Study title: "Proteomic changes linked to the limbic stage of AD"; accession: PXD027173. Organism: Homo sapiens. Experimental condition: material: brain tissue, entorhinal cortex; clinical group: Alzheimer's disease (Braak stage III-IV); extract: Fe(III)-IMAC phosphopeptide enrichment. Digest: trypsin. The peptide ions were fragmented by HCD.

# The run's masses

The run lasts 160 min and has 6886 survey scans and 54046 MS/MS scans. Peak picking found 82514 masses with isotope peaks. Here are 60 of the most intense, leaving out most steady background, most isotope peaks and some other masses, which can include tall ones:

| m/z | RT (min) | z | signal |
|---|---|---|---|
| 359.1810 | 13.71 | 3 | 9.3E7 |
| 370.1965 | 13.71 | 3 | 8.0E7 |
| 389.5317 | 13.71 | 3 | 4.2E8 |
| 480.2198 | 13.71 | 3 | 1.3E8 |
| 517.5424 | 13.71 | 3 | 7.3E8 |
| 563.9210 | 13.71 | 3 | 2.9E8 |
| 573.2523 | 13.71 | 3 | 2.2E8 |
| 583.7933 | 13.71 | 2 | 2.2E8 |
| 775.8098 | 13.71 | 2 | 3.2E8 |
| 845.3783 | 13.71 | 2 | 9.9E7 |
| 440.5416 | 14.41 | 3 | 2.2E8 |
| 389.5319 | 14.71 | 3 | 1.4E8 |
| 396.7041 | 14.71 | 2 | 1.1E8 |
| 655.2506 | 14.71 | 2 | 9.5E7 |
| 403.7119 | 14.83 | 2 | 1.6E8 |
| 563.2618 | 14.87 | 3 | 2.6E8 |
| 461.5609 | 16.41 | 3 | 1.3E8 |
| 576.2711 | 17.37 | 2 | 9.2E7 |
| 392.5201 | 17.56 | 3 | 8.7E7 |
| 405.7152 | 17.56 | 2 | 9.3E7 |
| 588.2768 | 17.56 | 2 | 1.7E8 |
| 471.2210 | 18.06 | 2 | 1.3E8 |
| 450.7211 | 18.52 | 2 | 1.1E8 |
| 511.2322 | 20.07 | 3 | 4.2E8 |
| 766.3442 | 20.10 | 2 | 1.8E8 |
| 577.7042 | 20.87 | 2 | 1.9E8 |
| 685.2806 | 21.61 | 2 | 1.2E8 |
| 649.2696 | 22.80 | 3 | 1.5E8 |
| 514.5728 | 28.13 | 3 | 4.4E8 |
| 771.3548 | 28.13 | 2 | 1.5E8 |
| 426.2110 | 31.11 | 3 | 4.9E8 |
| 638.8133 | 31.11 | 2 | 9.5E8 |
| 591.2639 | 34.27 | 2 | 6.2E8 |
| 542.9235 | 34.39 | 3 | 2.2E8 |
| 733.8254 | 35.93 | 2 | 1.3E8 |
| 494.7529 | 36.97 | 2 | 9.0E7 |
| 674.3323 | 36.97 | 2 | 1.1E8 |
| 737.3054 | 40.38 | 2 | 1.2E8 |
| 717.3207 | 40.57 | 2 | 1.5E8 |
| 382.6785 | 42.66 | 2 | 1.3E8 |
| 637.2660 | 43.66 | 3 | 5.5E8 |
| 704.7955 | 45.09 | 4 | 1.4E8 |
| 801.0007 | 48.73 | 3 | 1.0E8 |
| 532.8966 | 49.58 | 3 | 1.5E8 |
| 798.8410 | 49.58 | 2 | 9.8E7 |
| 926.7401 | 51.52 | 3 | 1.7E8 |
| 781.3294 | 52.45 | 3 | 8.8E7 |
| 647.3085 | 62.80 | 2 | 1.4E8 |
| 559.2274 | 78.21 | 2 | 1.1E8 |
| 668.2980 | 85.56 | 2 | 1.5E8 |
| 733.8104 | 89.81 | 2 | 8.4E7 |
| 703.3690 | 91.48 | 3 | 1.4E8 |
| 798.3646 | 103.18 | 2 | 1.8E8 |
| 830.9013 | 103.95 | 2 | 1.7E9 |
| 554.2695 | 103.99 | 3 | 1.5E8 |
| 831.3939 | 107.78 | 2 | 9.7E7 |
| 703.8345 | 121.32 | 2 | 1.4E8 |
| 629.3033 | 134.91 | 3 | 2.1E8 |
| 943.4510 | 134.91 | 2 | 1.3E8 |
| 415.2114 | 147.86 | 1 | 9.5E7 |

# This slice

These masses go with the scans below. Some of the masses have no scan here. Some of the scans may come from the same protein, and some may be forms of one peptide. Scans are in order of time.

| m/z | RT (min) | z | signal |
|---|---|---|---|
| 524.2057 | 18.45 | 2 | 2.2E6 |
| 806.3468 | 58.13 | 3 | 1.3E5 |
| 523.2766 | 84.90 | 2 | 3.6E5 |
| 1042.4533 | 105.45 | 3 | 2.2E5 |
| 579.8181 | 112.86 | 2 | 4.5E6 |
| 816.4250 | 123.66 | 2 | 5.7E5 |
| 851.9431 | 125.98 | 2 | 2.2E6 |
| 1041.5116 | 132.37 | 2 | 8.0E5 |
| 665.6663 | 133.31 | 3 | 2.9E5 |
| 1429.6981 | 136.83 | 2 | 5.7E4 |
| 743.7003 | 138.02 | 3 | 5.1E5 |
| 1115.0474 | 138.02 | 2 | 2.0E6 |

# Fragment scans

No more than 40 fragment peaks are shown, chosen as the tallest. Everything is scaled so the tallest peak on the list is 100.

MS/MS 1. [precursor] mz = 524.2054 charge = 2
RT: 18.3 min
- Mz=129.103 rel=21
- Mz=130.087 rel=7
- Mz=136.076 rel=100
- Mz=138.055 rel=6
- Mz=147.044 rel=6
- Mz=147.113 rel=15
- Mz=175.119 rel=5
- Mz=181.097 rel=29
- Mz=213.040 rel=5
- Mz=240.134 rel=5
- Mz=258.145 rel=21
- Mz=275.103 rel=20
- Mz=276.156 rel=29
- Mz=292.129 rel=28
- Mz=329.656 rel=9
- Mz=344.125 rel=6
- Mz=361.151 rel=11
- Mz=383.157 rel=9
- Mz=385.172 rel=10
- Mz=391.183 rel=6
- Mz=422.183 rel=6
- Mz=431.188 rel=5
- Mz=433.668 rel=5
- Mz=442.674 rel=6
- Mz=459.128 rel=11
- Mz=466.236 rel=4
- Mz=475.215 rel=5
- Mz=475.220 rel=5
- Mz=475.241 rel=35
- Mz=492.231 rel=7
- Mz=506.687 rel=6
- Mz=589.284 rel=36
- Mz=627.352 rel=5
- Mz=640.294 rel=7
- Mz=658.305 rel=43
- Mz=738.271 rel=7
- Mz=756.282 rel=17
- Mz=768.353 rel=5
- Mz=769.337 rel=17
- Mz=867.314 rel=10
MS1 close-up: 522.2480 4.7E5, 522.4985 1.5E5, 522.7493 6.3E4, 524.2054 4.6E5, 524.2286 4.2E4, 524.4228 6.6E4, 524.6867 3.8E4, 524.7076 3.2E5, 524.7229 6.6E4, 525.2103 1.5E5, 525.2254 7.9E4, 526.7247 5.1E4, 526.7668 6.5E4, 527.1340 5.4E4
Rank 1: YQS(ph)PTDEK
Estimated confidence: 0.99
Close rivals: n/a
Fragment ions: 147.113 [y1] | 276.156 [y2] | 391.183 [y3] | 492.231 [y4] | 589.284 [y5] | 756.282 [y6] | 442.674 [y7²⁺] | 292.129 [b2] | 459.128 [b3] | 129.103 [y1-H2O] | 130.087 [y1-NH3] | 258.145 [y2-H2O] | 658.305 [y6-H3PO4] | 738.271 [y6-H2O] | 329.656 [y6-H3PO4²⁺] | 867.314 [y7-NH3] | 433.668 [y7-H2O²⁺] | 275.103 [b2-NH3] | 361.151 [b3-H3PO4] | 475.215 [precursor-H3PO4²⁺] | 136.076 [Imm-Y]

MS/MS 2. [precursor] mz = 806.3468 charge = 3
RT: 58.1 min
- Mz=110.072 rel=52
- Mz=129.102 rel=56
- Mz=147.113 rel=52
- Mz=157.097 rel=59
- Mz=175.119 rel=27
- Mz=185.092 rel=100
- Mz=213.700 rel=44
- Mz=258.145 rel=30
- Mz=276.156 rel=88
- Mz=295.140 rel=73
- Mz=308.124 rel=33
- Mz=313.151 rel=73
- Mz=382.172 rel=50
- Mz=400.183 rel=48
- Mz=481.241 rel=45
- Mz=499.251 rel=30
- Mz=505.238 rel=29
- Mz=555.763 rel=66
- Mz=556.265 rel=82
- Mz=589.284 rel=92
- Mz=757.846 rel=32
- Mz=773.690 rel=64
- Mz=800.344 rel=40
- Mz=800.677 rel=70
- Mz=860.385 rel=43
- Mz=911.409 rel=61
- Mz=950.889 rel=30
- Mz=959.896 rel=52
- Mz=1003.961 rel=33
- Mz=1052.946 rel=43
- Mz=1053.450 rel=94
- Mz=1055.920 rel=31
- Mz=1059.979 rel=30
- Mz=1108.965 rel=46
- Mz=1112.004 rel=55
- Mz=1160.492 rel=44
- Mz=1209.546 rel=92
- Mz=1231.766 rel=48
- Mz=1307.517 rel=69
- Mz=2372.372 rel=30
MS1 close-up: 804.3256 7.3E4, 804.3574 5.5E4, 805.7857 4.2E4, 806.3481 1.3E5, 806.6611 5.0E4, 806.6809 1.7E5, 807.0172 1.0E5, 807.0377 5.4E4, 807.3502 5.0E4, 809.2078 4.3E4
Relative to scan 1, the neutral mass is about 1369.62 Da heavier. Recurring here: scan 1's y1, y2 and y5.
Rank 1: PSQSVTGSAGHTPYYQS(ph)PTDEK
Estimated confidence: 0.98
Close rivals: n/a
Fragment ions: 147.113 [y1] | 276.156 [y2] | 589.284 [y5] | 1307.517 [y10] | 959.896 [y17²⁺] | 1052.946 [y19²⁺] | 1160.492 [y21²⁺] | 185.092 [b2] | 313.151 [b3] | 400.183 [b4] | 499.251 [b5] | 505.238 [b11²⁺] | 555.763 [b12²⁺] | 129.102 [y1-H2O] | 258.145 [y2-H2O] | 1209.546 [y10-H3PO4] | 860.385 [y16-H3PO4²⁺] | 950.889 [y17-H2O²⁺] | 1003.961 [y19-H3PO4²⁺] | 382.172 [b4-H2O] | 481.241 [b5-H2O] | 157.097 [a2] | 773.690 [precursor-H3PO4³⁺] | 800.344 [precursor-H2O³⁺] | 800.677 [precursor-NH3³⁺] | 110.072 [Imm-H] | 556.265 [b12²⁺ iso1] | 1053.450 [y19²⁺ iso1]

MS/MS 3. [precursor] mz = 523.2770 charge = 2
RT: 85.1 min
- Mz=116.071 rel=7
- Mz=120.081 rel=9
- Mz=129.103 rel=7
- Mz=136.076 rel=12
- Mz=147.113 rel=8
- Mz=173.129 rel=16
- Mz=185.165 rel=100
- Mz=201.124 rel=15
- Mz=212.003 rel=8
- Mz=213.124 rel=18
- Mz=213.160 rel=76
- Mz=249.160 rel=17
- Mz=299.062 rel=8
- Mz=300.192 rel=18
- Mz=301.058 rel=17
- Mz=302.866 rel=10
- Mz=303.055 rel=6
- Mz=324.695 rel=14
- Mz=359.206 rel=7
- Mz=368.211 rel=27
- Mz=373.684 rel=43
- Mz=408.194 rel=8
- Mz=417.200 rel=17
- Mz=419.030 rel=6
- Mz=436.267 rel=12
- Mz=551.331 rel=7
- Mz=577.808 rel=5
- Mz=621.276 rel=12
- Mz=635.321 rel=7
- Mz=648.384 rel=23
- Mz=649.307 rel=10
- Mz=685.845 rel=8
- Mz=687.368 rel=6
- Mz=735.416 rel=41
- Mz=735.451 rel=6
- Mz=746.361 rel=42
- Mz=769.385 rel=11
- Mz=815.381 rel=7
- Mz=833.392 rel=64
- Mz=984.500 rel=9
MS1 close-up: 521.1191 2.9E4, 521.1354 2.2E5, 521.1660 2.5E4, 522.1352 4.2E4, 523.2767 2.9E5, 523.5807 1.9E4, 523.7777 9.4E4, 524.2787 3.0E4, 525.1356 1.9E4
Rank 1: VLSPLRS(ph)PP
Estimated confidence: 0.99
Close rivals: n/a
Fragment ions: 116.071 [y1] | 213.124 [y2] | 649.307 [y5] | 746.361 [y6] | 373.684 [y6²⁺] | 833.392 [y7] | 417.200 [y7²⁺] | 213.160 [b2] | 300.192 [b3] | 551.331 [y5-H3PO4] | 648.384 [y6-H3PO4] | 324.695 [y6-H3PO4²⁺] | 735.416 [y7-H3PO4] | 815.381 [y7-H2O] | 368.211 [y7-H3PO4²⁺] | 408.194 [y7-H2O²⁺] | 735.451 [b7-H3PO4] | 185.165 [a2] | 173.129 [int LS-CO] | 201.124 [int LS]

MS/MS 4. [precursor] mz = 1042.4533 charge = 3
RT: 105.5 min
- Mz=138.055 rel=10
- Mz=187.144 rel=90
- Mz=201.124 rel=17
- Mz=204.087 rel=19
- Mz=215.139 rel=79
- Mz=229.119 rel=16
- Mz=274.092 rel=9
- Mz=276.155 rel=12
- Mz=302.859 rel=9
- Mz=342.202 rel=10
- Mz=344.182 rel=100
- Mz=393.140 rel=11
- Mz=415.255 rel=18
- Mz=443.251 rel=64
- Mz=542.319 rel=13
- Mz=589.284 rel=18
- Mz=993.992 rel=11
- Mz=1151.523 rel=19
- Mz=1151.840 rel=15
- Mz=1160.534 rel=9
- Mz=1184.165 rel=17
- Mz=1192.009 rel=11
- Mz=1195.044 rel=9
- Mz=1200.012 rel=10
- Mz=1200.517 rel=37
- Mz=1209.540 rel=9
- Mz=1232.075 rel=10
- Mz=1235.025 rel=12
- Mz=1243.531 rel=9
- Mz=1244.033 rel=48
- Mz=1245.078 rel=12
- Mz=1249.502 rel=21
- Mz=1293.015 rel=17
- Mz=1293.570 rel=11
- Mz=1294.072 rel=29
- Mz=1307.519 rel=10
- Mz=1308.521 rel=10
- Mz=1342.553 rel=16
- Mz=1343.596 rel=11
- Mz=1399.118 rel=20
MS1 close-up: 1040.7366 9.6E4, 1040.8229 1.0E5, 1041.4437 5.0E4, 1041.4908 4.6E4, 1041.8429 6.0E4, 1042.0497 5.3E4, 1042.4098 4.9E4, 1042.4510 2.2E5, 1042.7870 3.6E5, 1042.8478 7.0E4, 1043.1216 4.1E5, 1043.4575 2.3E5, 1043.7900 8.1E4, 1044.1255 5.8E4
Rank 1: TLEVVSPSQSVTGSAGHT(ph)PYYQS(ph)PTDEK
Estimated confidence: 0.45
Close rivals: TLEVVSPS(ph)QSVTGSAGHTPYYQS(ph)PTDEK (0.10); TLEVVSPSQS(ph)VTGSAGHTPYYQS(ph)PTDEK (0.10); TLEVVSPSQSVTGS(ph)AGHTPYYQS(ph)PTDEK (0.10); something unlisted (0.25)
Localization is not certain.
Fragment ions under the best match: 276.155 [y2] | 589.284 [y5] | 1307.519 [y10] | 215.139 [b2] | 344.182 [b3] | 443.251 [b4] | 542.319 [b5] | 1209.540 [y10-H3PO4] | 1200.012 [y22-H3PO4²⁺] | 1243.531 [y23-H3PO4²⁺] | 187.144 [a2] | 415.255 [a4] | 201.124 [int VT] | 229.119 [int EV] | 342.202 [int LEV] | 1308.521 [y10 iso1]

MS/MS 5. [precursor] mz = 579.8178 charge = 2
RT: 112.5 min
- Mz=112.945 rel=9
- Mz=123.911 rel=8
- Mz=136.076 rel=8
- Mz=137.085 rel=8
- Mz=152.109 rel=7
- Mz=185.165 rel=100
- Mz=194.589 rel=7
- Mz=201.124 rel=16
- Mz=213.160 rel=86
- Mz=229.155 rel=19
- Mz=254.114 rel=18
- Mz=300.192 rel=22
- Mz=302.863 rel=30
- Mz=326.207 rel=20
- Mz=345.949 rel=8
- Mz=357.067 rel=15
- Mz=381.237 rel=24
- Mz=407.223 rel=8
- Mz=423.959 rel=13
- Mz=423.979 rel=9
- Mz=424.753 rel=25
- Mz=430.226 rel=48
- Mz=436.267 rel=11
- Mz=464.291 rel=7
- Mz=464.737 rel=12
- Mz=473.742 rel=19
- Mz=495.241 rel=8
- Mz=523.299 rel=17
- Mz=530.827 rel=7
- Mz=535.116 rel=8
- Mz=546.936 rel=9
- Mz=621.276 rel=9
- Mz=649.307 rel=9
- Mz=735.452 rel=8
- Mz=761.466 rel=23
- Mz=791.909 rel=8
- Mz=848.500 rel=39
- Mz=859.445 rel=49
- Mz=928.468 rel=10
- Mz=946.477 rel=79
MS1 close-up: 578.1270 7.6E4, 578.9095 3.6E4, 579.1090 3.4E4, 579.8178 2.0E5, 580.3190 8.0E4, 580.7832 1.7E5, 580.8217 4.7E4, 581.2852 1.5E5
Relative to scan 3, the neutral mass is about 113.08 Da heavier. Shared peaks include scan 3's b2 and b3. Moved by the same mass, divided by the ion's charge: that scan's y1 to 229.155 (y2 here), y2 to 326.207 (y3 here), y6 to 859.445 (y7 here), y6²⁺ to 430.226 (y7²⁺ here), y7 to 946.477 (y8 here).
Rank 1: VLSPLRS(ph)PPL
Estimated confidence: 0.99
Close rivals: n/a
Fragment ions: 229.155 [y2] | 326.207 [y3] | 649.307 [y5] | 859.445 [y7] | 430.226 [y7²⁺] | 946.477 [y8] | 473.742 [y8²⁺] | 213.160 [b2] | 300.192 [b3] | 761.466 [y7-H3PO4] | 381.237 [y7-H3PO4²⁺] | 848.500 [y8-H3PO4] | 928.468 [y8-H2O] | 424.753 [y8-H3PO4²⁺] | 464.737 [y8-H2O²⁺] | 735.452 [b7-H3PO4] | 185.165 [a2] | 530.827 [precursor-H3PO4²⁺] | 201.124 [int LS]

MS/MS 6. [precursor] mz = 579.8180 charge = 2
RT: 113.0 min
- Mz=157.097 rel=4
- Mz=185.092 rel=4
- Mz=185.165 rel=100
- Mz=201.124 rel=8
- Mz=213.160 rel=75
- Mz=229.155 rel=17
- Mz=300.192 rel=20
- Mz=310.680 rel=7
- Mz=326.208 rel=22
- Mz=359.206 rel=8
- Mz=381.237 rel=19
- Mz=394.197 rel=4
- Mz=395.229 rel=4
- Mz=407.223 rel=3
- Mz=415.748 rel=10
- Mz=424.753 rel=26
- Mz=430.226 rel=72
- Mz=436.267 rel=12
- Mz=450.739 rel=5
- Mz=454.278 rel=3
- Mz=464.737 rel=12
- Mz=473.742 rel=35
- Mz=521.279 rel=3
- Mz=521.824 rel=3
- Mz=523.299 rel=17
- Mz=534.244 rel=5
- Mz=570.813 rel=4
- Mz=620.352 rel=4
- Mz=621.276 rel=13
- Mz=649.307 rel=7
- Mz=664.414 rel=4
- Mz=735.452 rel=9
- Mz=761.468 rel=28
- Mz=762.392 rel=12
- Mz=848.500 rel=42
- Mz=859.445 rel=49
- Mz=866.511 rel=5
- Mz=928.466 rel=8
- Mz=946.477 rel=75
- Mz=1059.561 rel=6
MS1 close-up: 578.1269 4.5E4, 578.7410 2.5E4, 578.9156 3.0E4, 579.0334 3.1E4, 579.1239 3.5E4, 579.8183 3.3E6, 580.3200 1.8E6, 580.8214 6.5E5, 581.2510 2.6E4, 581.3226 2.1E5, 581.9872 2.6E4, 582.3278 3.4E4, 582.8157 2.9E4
Same precursor as scan 5. The peaks in common include scan 5's b3, y2, y3, y5, y7, y7²⁺, y8 and y8²⁺.
Rank 1: VLSPLRS(ph)PPL
Estimated confidence: 0.99
Close rivals: n/a
Fragment ions: 229.155 [y2] | 326.208 [y3] | 649.307 [y5] | 762.392 [y6] | 859.445 [y7] | 430.226 [y7²⁺] | 946.477 [y8] | 473.742 [y8²⁺] | 1059.561 [y9] | 213.160 [b2] | 300.192 [b3] | 395.229 [y4-H3PO4] | 664.414 [y6-H3PO4] | 761.468 [y7-H3PO4] | 381.237 [y7-H3PO4²⁺] | 848.500 [y8-H3PO4] | 928.466 [y8-H2O] | 424.753 [y8-H3PO4²⁺] | 464.737 [y8-H2O²⁺] | 521.279 [y9-H2O²⁺] | 735.452 [b7-H3PO4] | 185.165 [a2] | 570.813 [precursor-H2O²⁺] | 157.097 [int SP-CO] | 185.092 [int SP] | 201.124 [int LS] | 454.278 [int SPLR] | 534.244 [int PLRS(ph)]

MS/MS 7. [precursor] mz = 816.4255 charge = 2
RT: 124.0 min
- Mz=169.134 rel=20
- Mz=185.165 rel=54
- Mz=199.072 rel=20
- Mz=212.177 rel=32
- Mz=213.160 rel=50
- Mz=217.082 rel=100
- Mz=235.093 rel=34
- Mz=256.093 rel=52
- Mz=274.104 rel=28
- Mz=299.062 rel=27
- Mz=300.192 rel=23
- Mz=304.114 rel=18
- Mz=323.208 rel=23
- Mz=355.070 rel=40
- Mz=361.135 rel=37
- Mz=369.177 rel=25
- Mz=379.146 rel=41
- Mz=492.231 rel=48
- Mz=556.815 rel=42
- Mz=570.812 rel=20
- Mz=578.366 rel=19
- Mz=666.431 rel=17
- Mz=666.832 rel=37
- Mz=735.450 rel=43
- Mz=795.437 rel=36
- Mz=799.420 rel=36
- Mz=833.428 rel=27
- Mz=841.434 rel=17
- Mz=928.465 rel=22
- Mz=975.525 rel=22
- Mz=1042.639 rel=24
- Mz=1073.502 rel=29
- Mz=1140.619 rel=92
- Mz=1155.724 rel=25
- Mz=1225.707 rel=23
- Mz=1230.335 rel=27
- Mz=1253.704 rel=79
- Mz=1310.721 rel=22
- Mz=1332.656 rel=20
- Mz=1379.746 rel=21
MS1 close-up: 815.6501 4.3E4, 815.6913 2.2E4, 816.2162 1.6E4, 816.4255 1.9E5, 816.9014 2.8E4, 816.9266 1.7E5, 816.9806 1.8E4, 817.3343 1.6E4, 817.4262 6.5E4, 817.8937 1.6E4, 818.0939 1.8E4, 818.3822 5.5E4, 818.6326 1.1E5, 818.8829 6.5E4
Compared with scan 6, this peptide measures about 473.22 Da heavier. Recurring here: that scan's b2 and b3. Shifted by that mass, divided by the ion's charge: scan 6's y3 to 799.420 (y8 here), y7 to 1332.656 (y12 here), y7²⁺ to 666.832 (y12²⁺ here).
Rank 1: VLSPLRS(ph)PPLIGSES
Estimated confidence: 0.99
Close rivals: n/a
Fragment ions: 235.093 [y2] | 379.146 [y4] | 492.231 [y5] | 799.420 [y8] | 1332.656 [y12] | 666.832 [y12²⁺] | 213.160 [b2] | 300.192 [b3] | 666.431 [b6] | 833.428 [b7] | 1140.619 [b10] | 570.812 [b10²⁺] | 1253.704 [b11] | 1310.721 [b12] | 217.082 [y2-H2O] | 304.114 [y3-H2O] | 361.135 [y4-H2O] | 735.450 [b7-H3PO4] | 1042.639 [b10-H3PO4] | 1155.724 [b11-H3PO4] | 578.366 [b11-H3PO4²⁺] | 1379.746 [b13-H2O] | 185.165 [a2] | 1225.707 [a11] | 256.093 [int GSE-H2O] | 274.104 [int GSE]

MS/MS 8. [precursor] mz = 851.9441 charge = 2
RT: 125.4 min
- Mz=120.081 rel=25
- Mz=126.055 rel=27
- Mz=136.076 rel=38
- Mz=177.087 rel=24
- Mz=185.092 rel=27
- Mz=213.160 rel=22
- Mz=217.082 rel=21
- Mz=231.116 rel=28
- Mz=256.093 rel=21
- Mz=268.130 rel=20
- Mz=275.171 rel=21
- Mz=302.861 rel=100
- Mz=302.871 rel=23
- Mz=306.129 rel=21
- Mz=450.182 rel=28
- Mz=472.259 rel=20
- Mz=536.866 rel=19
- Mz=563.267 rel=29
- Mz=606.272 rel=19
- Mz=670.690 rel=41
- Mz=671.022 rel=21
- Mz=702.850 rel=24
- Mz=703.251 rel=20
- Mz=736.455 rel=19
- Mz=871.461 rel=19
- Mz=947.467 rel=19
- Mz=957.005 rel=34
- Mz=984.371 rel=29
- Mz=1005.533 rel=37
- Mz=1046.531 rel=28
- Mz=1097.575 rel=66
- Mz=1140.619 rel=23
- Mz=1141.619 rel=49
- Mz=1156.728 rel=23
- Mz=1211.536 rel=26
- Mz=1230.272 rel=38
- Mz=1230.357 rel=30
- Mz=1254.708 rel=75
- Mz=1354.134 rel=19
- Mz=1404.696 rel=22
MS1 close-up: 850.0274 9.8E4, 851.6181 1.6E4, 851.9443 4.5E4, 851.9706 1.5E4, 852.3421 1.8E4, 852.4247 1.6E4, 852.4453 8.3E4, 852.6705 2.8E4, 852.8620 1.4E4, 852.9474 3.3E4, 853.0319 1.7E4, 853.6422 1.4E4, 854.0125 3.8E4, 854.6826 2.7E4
Rank 1: VLS(ph)PLRSPPLIGSESA
Estimated confidence: 0.40
Close rivals: VLSPLRS(ph)PPLIGSESA (0.25); something unlisted (0.35)
Localization is not certain.
Fragment ions under the best match: 177.087 [y2] | 306.129 [y3] | 450.182 [y5] | 563.267 [y6] | 213.160 [b2] | 1140.619 [b10]

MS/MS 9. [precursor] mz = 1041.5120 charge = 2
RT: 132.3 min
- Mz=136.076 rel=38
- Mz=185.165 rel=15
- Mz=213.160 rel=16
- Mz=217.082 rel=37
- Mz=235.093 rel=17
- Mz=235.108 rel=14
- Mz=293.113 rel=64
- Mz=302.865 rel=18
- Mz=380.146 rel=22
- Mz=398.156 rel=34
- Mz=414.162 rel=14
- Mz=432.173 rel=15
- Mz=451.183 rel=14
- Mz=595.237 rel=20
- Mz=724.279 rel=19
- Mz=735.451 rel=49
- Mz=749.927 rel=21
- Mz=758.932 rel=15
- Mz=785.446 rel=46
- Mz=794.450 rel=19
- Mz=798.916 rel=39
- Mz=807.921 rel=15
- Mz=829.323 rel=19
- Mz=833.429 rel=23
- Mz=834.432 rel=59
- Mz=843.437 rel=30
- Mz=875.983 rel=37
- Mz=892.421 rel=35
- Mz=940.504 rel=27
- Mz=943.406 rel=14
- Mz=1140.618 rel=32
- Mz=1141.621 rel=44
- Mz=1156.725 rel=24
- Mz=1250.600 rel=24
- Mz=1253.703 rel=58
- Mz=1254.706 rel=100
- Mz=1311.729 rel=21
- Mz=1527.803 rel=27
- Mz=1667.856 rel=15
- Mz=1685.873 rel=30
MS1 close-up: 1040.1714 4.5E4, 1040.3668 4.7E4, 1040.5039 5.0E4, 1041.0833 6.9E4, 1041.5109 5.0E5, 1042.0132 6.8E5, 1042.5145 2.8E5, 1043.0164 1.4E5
Against scan 7, the neutral mass is about 450.17 Da heavier. Recurring here: scan 7's b2, b7, b10, b11 and y2. Moved by the same mass: scan 7's y4 to 829.323 (y8 here).
Rank 1: VLS(ph)PLRSPPLIGSESAYES
Estimated confidence: 0.65
Close rivals: VLSPLRS(ph)PPLIGSESAYES (0.25)
Localization is not certain.
Fragment ions under the best match: 235.093 [y2] | 398.156 [y3] | 829.323 [y8] | 213.160 [b2] | 833.429 [b7] | 1140.618 [b10] | 1253.703 [b11] | 217.082 [y2-H2O] | 380.146 [y3-H2O] | 451.183 [y4-H2O] | 735.451 [b7-H3PO4] | 1667.856 [b16-NH3] | 834.432 [b16-NH3²⁺] | 185.165 [a2] | 235.108 [int AY] | 293.113 [int YE] | 136.076 [Imm-Y] | 1141.621 [b10 iso1]

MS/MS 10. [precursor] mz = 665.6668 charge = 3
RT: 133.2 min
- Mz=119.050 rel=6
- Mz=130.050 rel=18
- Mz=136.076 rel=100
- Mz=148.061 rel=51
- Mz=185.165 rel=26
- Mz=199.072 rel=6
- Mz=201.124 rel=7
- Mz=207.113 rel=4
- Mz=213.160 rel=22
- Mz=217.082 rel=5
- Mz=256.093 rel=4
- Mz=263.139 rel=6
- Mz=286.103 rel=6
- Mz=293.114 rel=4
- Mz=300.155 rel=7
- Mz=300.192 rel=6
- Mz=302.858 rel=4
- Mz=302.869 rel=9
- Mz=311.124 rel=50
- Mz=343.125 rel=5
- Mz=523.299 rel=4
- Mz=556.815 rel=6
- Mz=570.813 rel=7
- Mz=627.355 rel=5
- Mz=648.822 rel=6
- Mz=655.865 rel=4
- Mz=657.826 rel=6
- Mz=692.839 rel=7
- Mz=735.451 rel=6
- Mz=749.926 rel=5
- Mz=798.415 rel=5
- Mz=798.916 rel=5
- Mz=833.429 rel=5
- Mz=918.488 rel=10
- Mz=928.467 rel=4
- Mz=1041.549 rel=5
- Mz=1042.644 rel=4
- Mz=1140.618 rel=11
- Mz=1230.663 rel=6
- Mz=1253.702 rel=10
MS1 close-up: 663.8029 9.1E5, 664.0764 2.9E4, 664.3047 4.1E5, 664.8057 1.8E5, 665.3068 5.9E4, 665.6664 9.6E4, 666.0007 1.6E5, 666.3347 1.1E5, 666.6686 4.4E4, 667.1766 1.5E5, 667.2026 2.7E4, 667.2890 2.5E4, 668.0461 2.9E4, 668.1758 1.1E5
Compared with scan 7, the neutral mass is about 363.14 Da heavier. The peaks in common include scan 7's b2, b3, b7, b10, b10²⁺ and b11.
Rank 1: VLSPLRS(ph)PPLIGSESAYE
Estimated confidence: 0.80
Close rivals: VLS(ph)PLRSPPLIGSESAYE (0.05)
Localization is not certain.
Fragment ions under the best match: 148.061 [y1] | 311.124 [y2] | 213.160 [b2] | 300.192 [b3] | 833.429 [b7] | 1140.618 [b10] | 570.813 [b10²⁺] | 1253.702 [b11] | 627.355 [b11²⁺] | 655.865 [b12²⁺] | 130.050 [y1-H2O] | 293.114 [y2-H2O] | 735.451 [b7-H3PO4] | 1042.644 [b10-H3PO4] | 798.415 [b15-H2O²⁺] | 185.165 [a2] | 199.072 [int SE-H2O] | 201.124 [int LS] | 217.082 [int SE] | 136.076 [Imm-Y] | 798.916 [b15-H2O²⁺ iso1]

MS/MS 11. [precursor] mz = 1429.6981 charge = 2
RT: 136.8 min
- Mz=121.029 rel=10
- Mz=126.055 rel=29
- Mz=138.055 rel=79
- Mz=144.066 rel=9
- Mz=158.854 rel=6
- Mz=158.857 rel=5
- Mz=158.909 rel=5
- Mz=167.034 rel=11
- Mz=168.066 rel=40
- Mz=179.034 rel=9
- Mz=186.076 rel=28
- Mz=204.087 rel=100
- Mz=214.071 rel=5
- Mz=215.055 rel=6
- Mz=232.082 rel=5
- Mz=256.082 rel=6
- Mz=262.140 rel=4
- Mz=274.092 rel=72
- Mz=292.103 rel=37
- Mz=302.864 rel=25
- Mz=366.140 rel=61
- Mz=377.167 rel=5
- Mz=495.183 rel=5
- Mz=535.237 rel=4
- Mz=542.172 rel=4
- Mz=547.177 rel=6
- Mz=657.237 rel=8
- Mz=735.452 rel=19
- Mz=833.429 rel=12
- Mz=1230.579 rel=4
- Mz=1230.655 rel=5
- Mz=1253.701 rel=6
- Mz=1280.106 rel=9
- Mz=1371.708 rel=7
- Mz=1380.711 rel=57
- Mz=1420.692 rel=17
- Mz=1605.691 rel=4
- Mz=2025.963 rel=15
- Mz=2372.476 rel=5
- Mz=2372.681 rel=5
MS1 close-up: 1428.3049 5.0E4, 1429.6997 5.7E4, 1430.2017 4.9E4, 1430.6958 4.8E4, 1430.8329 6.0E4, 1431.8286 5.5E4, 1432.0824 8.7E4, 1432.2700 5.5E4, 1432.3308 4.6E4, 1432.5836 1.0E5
Against scan 7, this peptide measures about 1226.55 Da heavier. The peaks in common include that scan's b7 and b11. Moved by the same mass, divided by the ion's charge: that scan's y4 to 1605.691 (y15 here), y8 to 2025.963 (y19 here), y12²⁺ to 1280.106 (y23²⁺ here).
Rank 1: VLSPLRS(ph)PPLIGSESAYESFLSADDK
Estimated confidence: 0.55
Close rivals: VLS(ph)PLRSPPLIGSESAYESFLSADDK (0.05); something unlisted (0.40)
Localization is not certain.
Fragment ions under the best match: 262.140 [y2] | 377.167 [y3] | 535.237 [y5] | 1605.691 [y15] | 2025.963 [y19] | 1280.106 [y23²⁺] | 833.429 [b7] | 1253.701 [b11] | 735.452 [b7-H3PO4] | 1380.711 [precursor-H3PO4²⁺] | 1420.692 [precursor-H2O²⁺]

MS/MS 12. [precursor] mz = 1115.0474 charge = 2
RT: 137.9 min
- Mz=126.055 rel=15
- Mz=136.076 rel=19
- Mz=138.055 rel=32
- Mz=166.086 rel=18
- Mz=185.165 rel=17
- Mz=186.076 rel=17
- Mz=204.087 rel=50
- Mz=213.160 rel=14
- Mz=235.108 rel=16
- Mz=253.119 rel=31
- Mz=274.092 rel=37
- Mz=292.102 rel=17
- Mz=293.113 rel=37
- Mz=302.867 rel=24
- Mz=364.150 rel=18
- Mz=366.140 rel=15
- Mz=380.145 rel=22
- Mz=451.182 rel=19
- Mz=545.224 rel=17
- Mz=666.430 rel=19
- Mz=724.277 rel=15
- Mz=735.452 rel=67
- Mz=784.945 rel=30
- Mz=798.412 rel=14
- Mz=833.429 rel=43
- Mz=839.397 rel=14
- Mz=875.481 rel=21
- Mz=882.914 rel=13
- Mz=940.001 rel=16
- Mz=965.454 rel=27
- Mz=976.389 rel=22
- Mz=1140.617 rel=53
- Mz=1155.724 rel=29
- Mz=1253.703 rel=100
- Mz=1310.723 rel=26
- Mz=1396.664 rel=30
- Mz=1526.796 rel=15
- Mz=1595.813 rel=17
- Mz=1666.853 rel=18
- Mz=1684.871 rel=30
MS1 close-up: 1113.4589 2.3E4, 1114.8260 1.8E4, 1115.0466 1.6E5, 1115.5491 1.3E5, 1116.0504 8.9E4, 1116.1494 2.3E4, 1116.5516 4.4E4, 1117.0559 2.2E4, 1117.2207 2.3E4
Compared with scan 7, the neutral mass is about 597.24 Da heavier. The peaks in common include scan 7's b2, b6, b7, b10, b11 and b12. Shifted by that mass, divided by the ion's charge: scan 7's y4 to 976.389 (y9 here), y8 to 1396.664 (y13 here), y12²⁺ to 965.454 (y17²⁺ here).
Rank 1: VLSPLRS(ph)PPLIGSESAYESF
Estimated confidence: 0.95
Close rivals: n/a
Fragment ions: 166.086 [y1] | 253.119 [y2] | 545.224 [y4] | 976.389 [y9] | 1396.664 [y13] | 965.454 [y17²⁺] | 213.160 [b2] | 666.430 [b6] | 833.429 [b7] | 1140.617 [b10] | 1253.703 [b11] | 1310.723 [b12] | 1526.796 [b14] | 1684.871 [b16] | 235.108 [y2-H2O] | 364.150 [y3-H2O] | 735.452 [b7-H3PO4] | 1155.724 [b11-H3PO4] | 1595.813 [b15-H2O] | 798.412 [b15-H2O²⁺] | 1666.853 [b16-H2O] | 875.481 [b17-H3PO4²⁺] | 940.001 [b18-H3PO4²⁺] | 185.165 [a2] | 293.113 [int YE] | 380.145 [int YES] | 451.182 [int ESAY] | 136.076 [Imm-Y]

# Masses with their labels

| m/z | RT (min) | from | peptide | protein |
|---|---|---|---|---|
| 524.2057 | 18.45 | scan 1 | YQS(ph)PTDEK | MAP1B |
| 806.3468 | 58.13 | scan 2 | PSQSVTGSAGHTPYYQS(ph)PTDEK | MAP1B |
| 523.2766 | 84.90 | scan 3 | VLSPLRS(ph)PP | MAP1B |
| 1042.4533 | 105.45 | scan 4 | TLEVVSPSQSVTGSAGHT(ph)PYYQS(ph)PTDEK (only a guess) | MAP1B, if the peptide is right |
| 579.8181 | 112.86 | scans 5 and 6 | VLSPLRS(ph)PPL | MAP1B |
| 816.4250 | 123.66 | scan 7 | VLSPLRS(ph)PPLIGSES | MAP1B |
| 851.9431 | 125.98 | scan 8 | VLS(ph)PLRSPPLIGSESA (only a guess) | MAP1B, if the peptide is right |
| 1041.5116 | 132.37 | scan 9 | VLS(ph)PLRSPPLIGSESAYES (site uncertain) | MAP1B |
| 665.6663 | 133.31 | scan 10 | VLSPLRS(ph)PPLIGSESAYE (site uncertain) | MAP1B |
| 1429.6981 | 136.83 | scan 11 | VLSPLRS(ph)PPLIGSESAYESFLSADDK (uncertain) | MAP1B, if the peptide is right |
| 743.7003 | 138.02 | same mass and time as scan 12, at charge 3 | VLSPLRS(ph)PPLIGSESAYESF | MAP1B |
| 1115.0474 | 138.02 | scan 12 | VLSPLRS(ph)PPLIGSESAYESF | MAP1B |

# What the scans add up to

- Scans 1, 2, 3, 5, 6, 7, 9, 10 and 12: 8 peptides of Microtubule-associated protein 1B (MAP1B, P46821). These scans cover residues 1323-1344 and 1394-1413 of its 2468 residues. Scans 4, 8 and 11 may belong here too.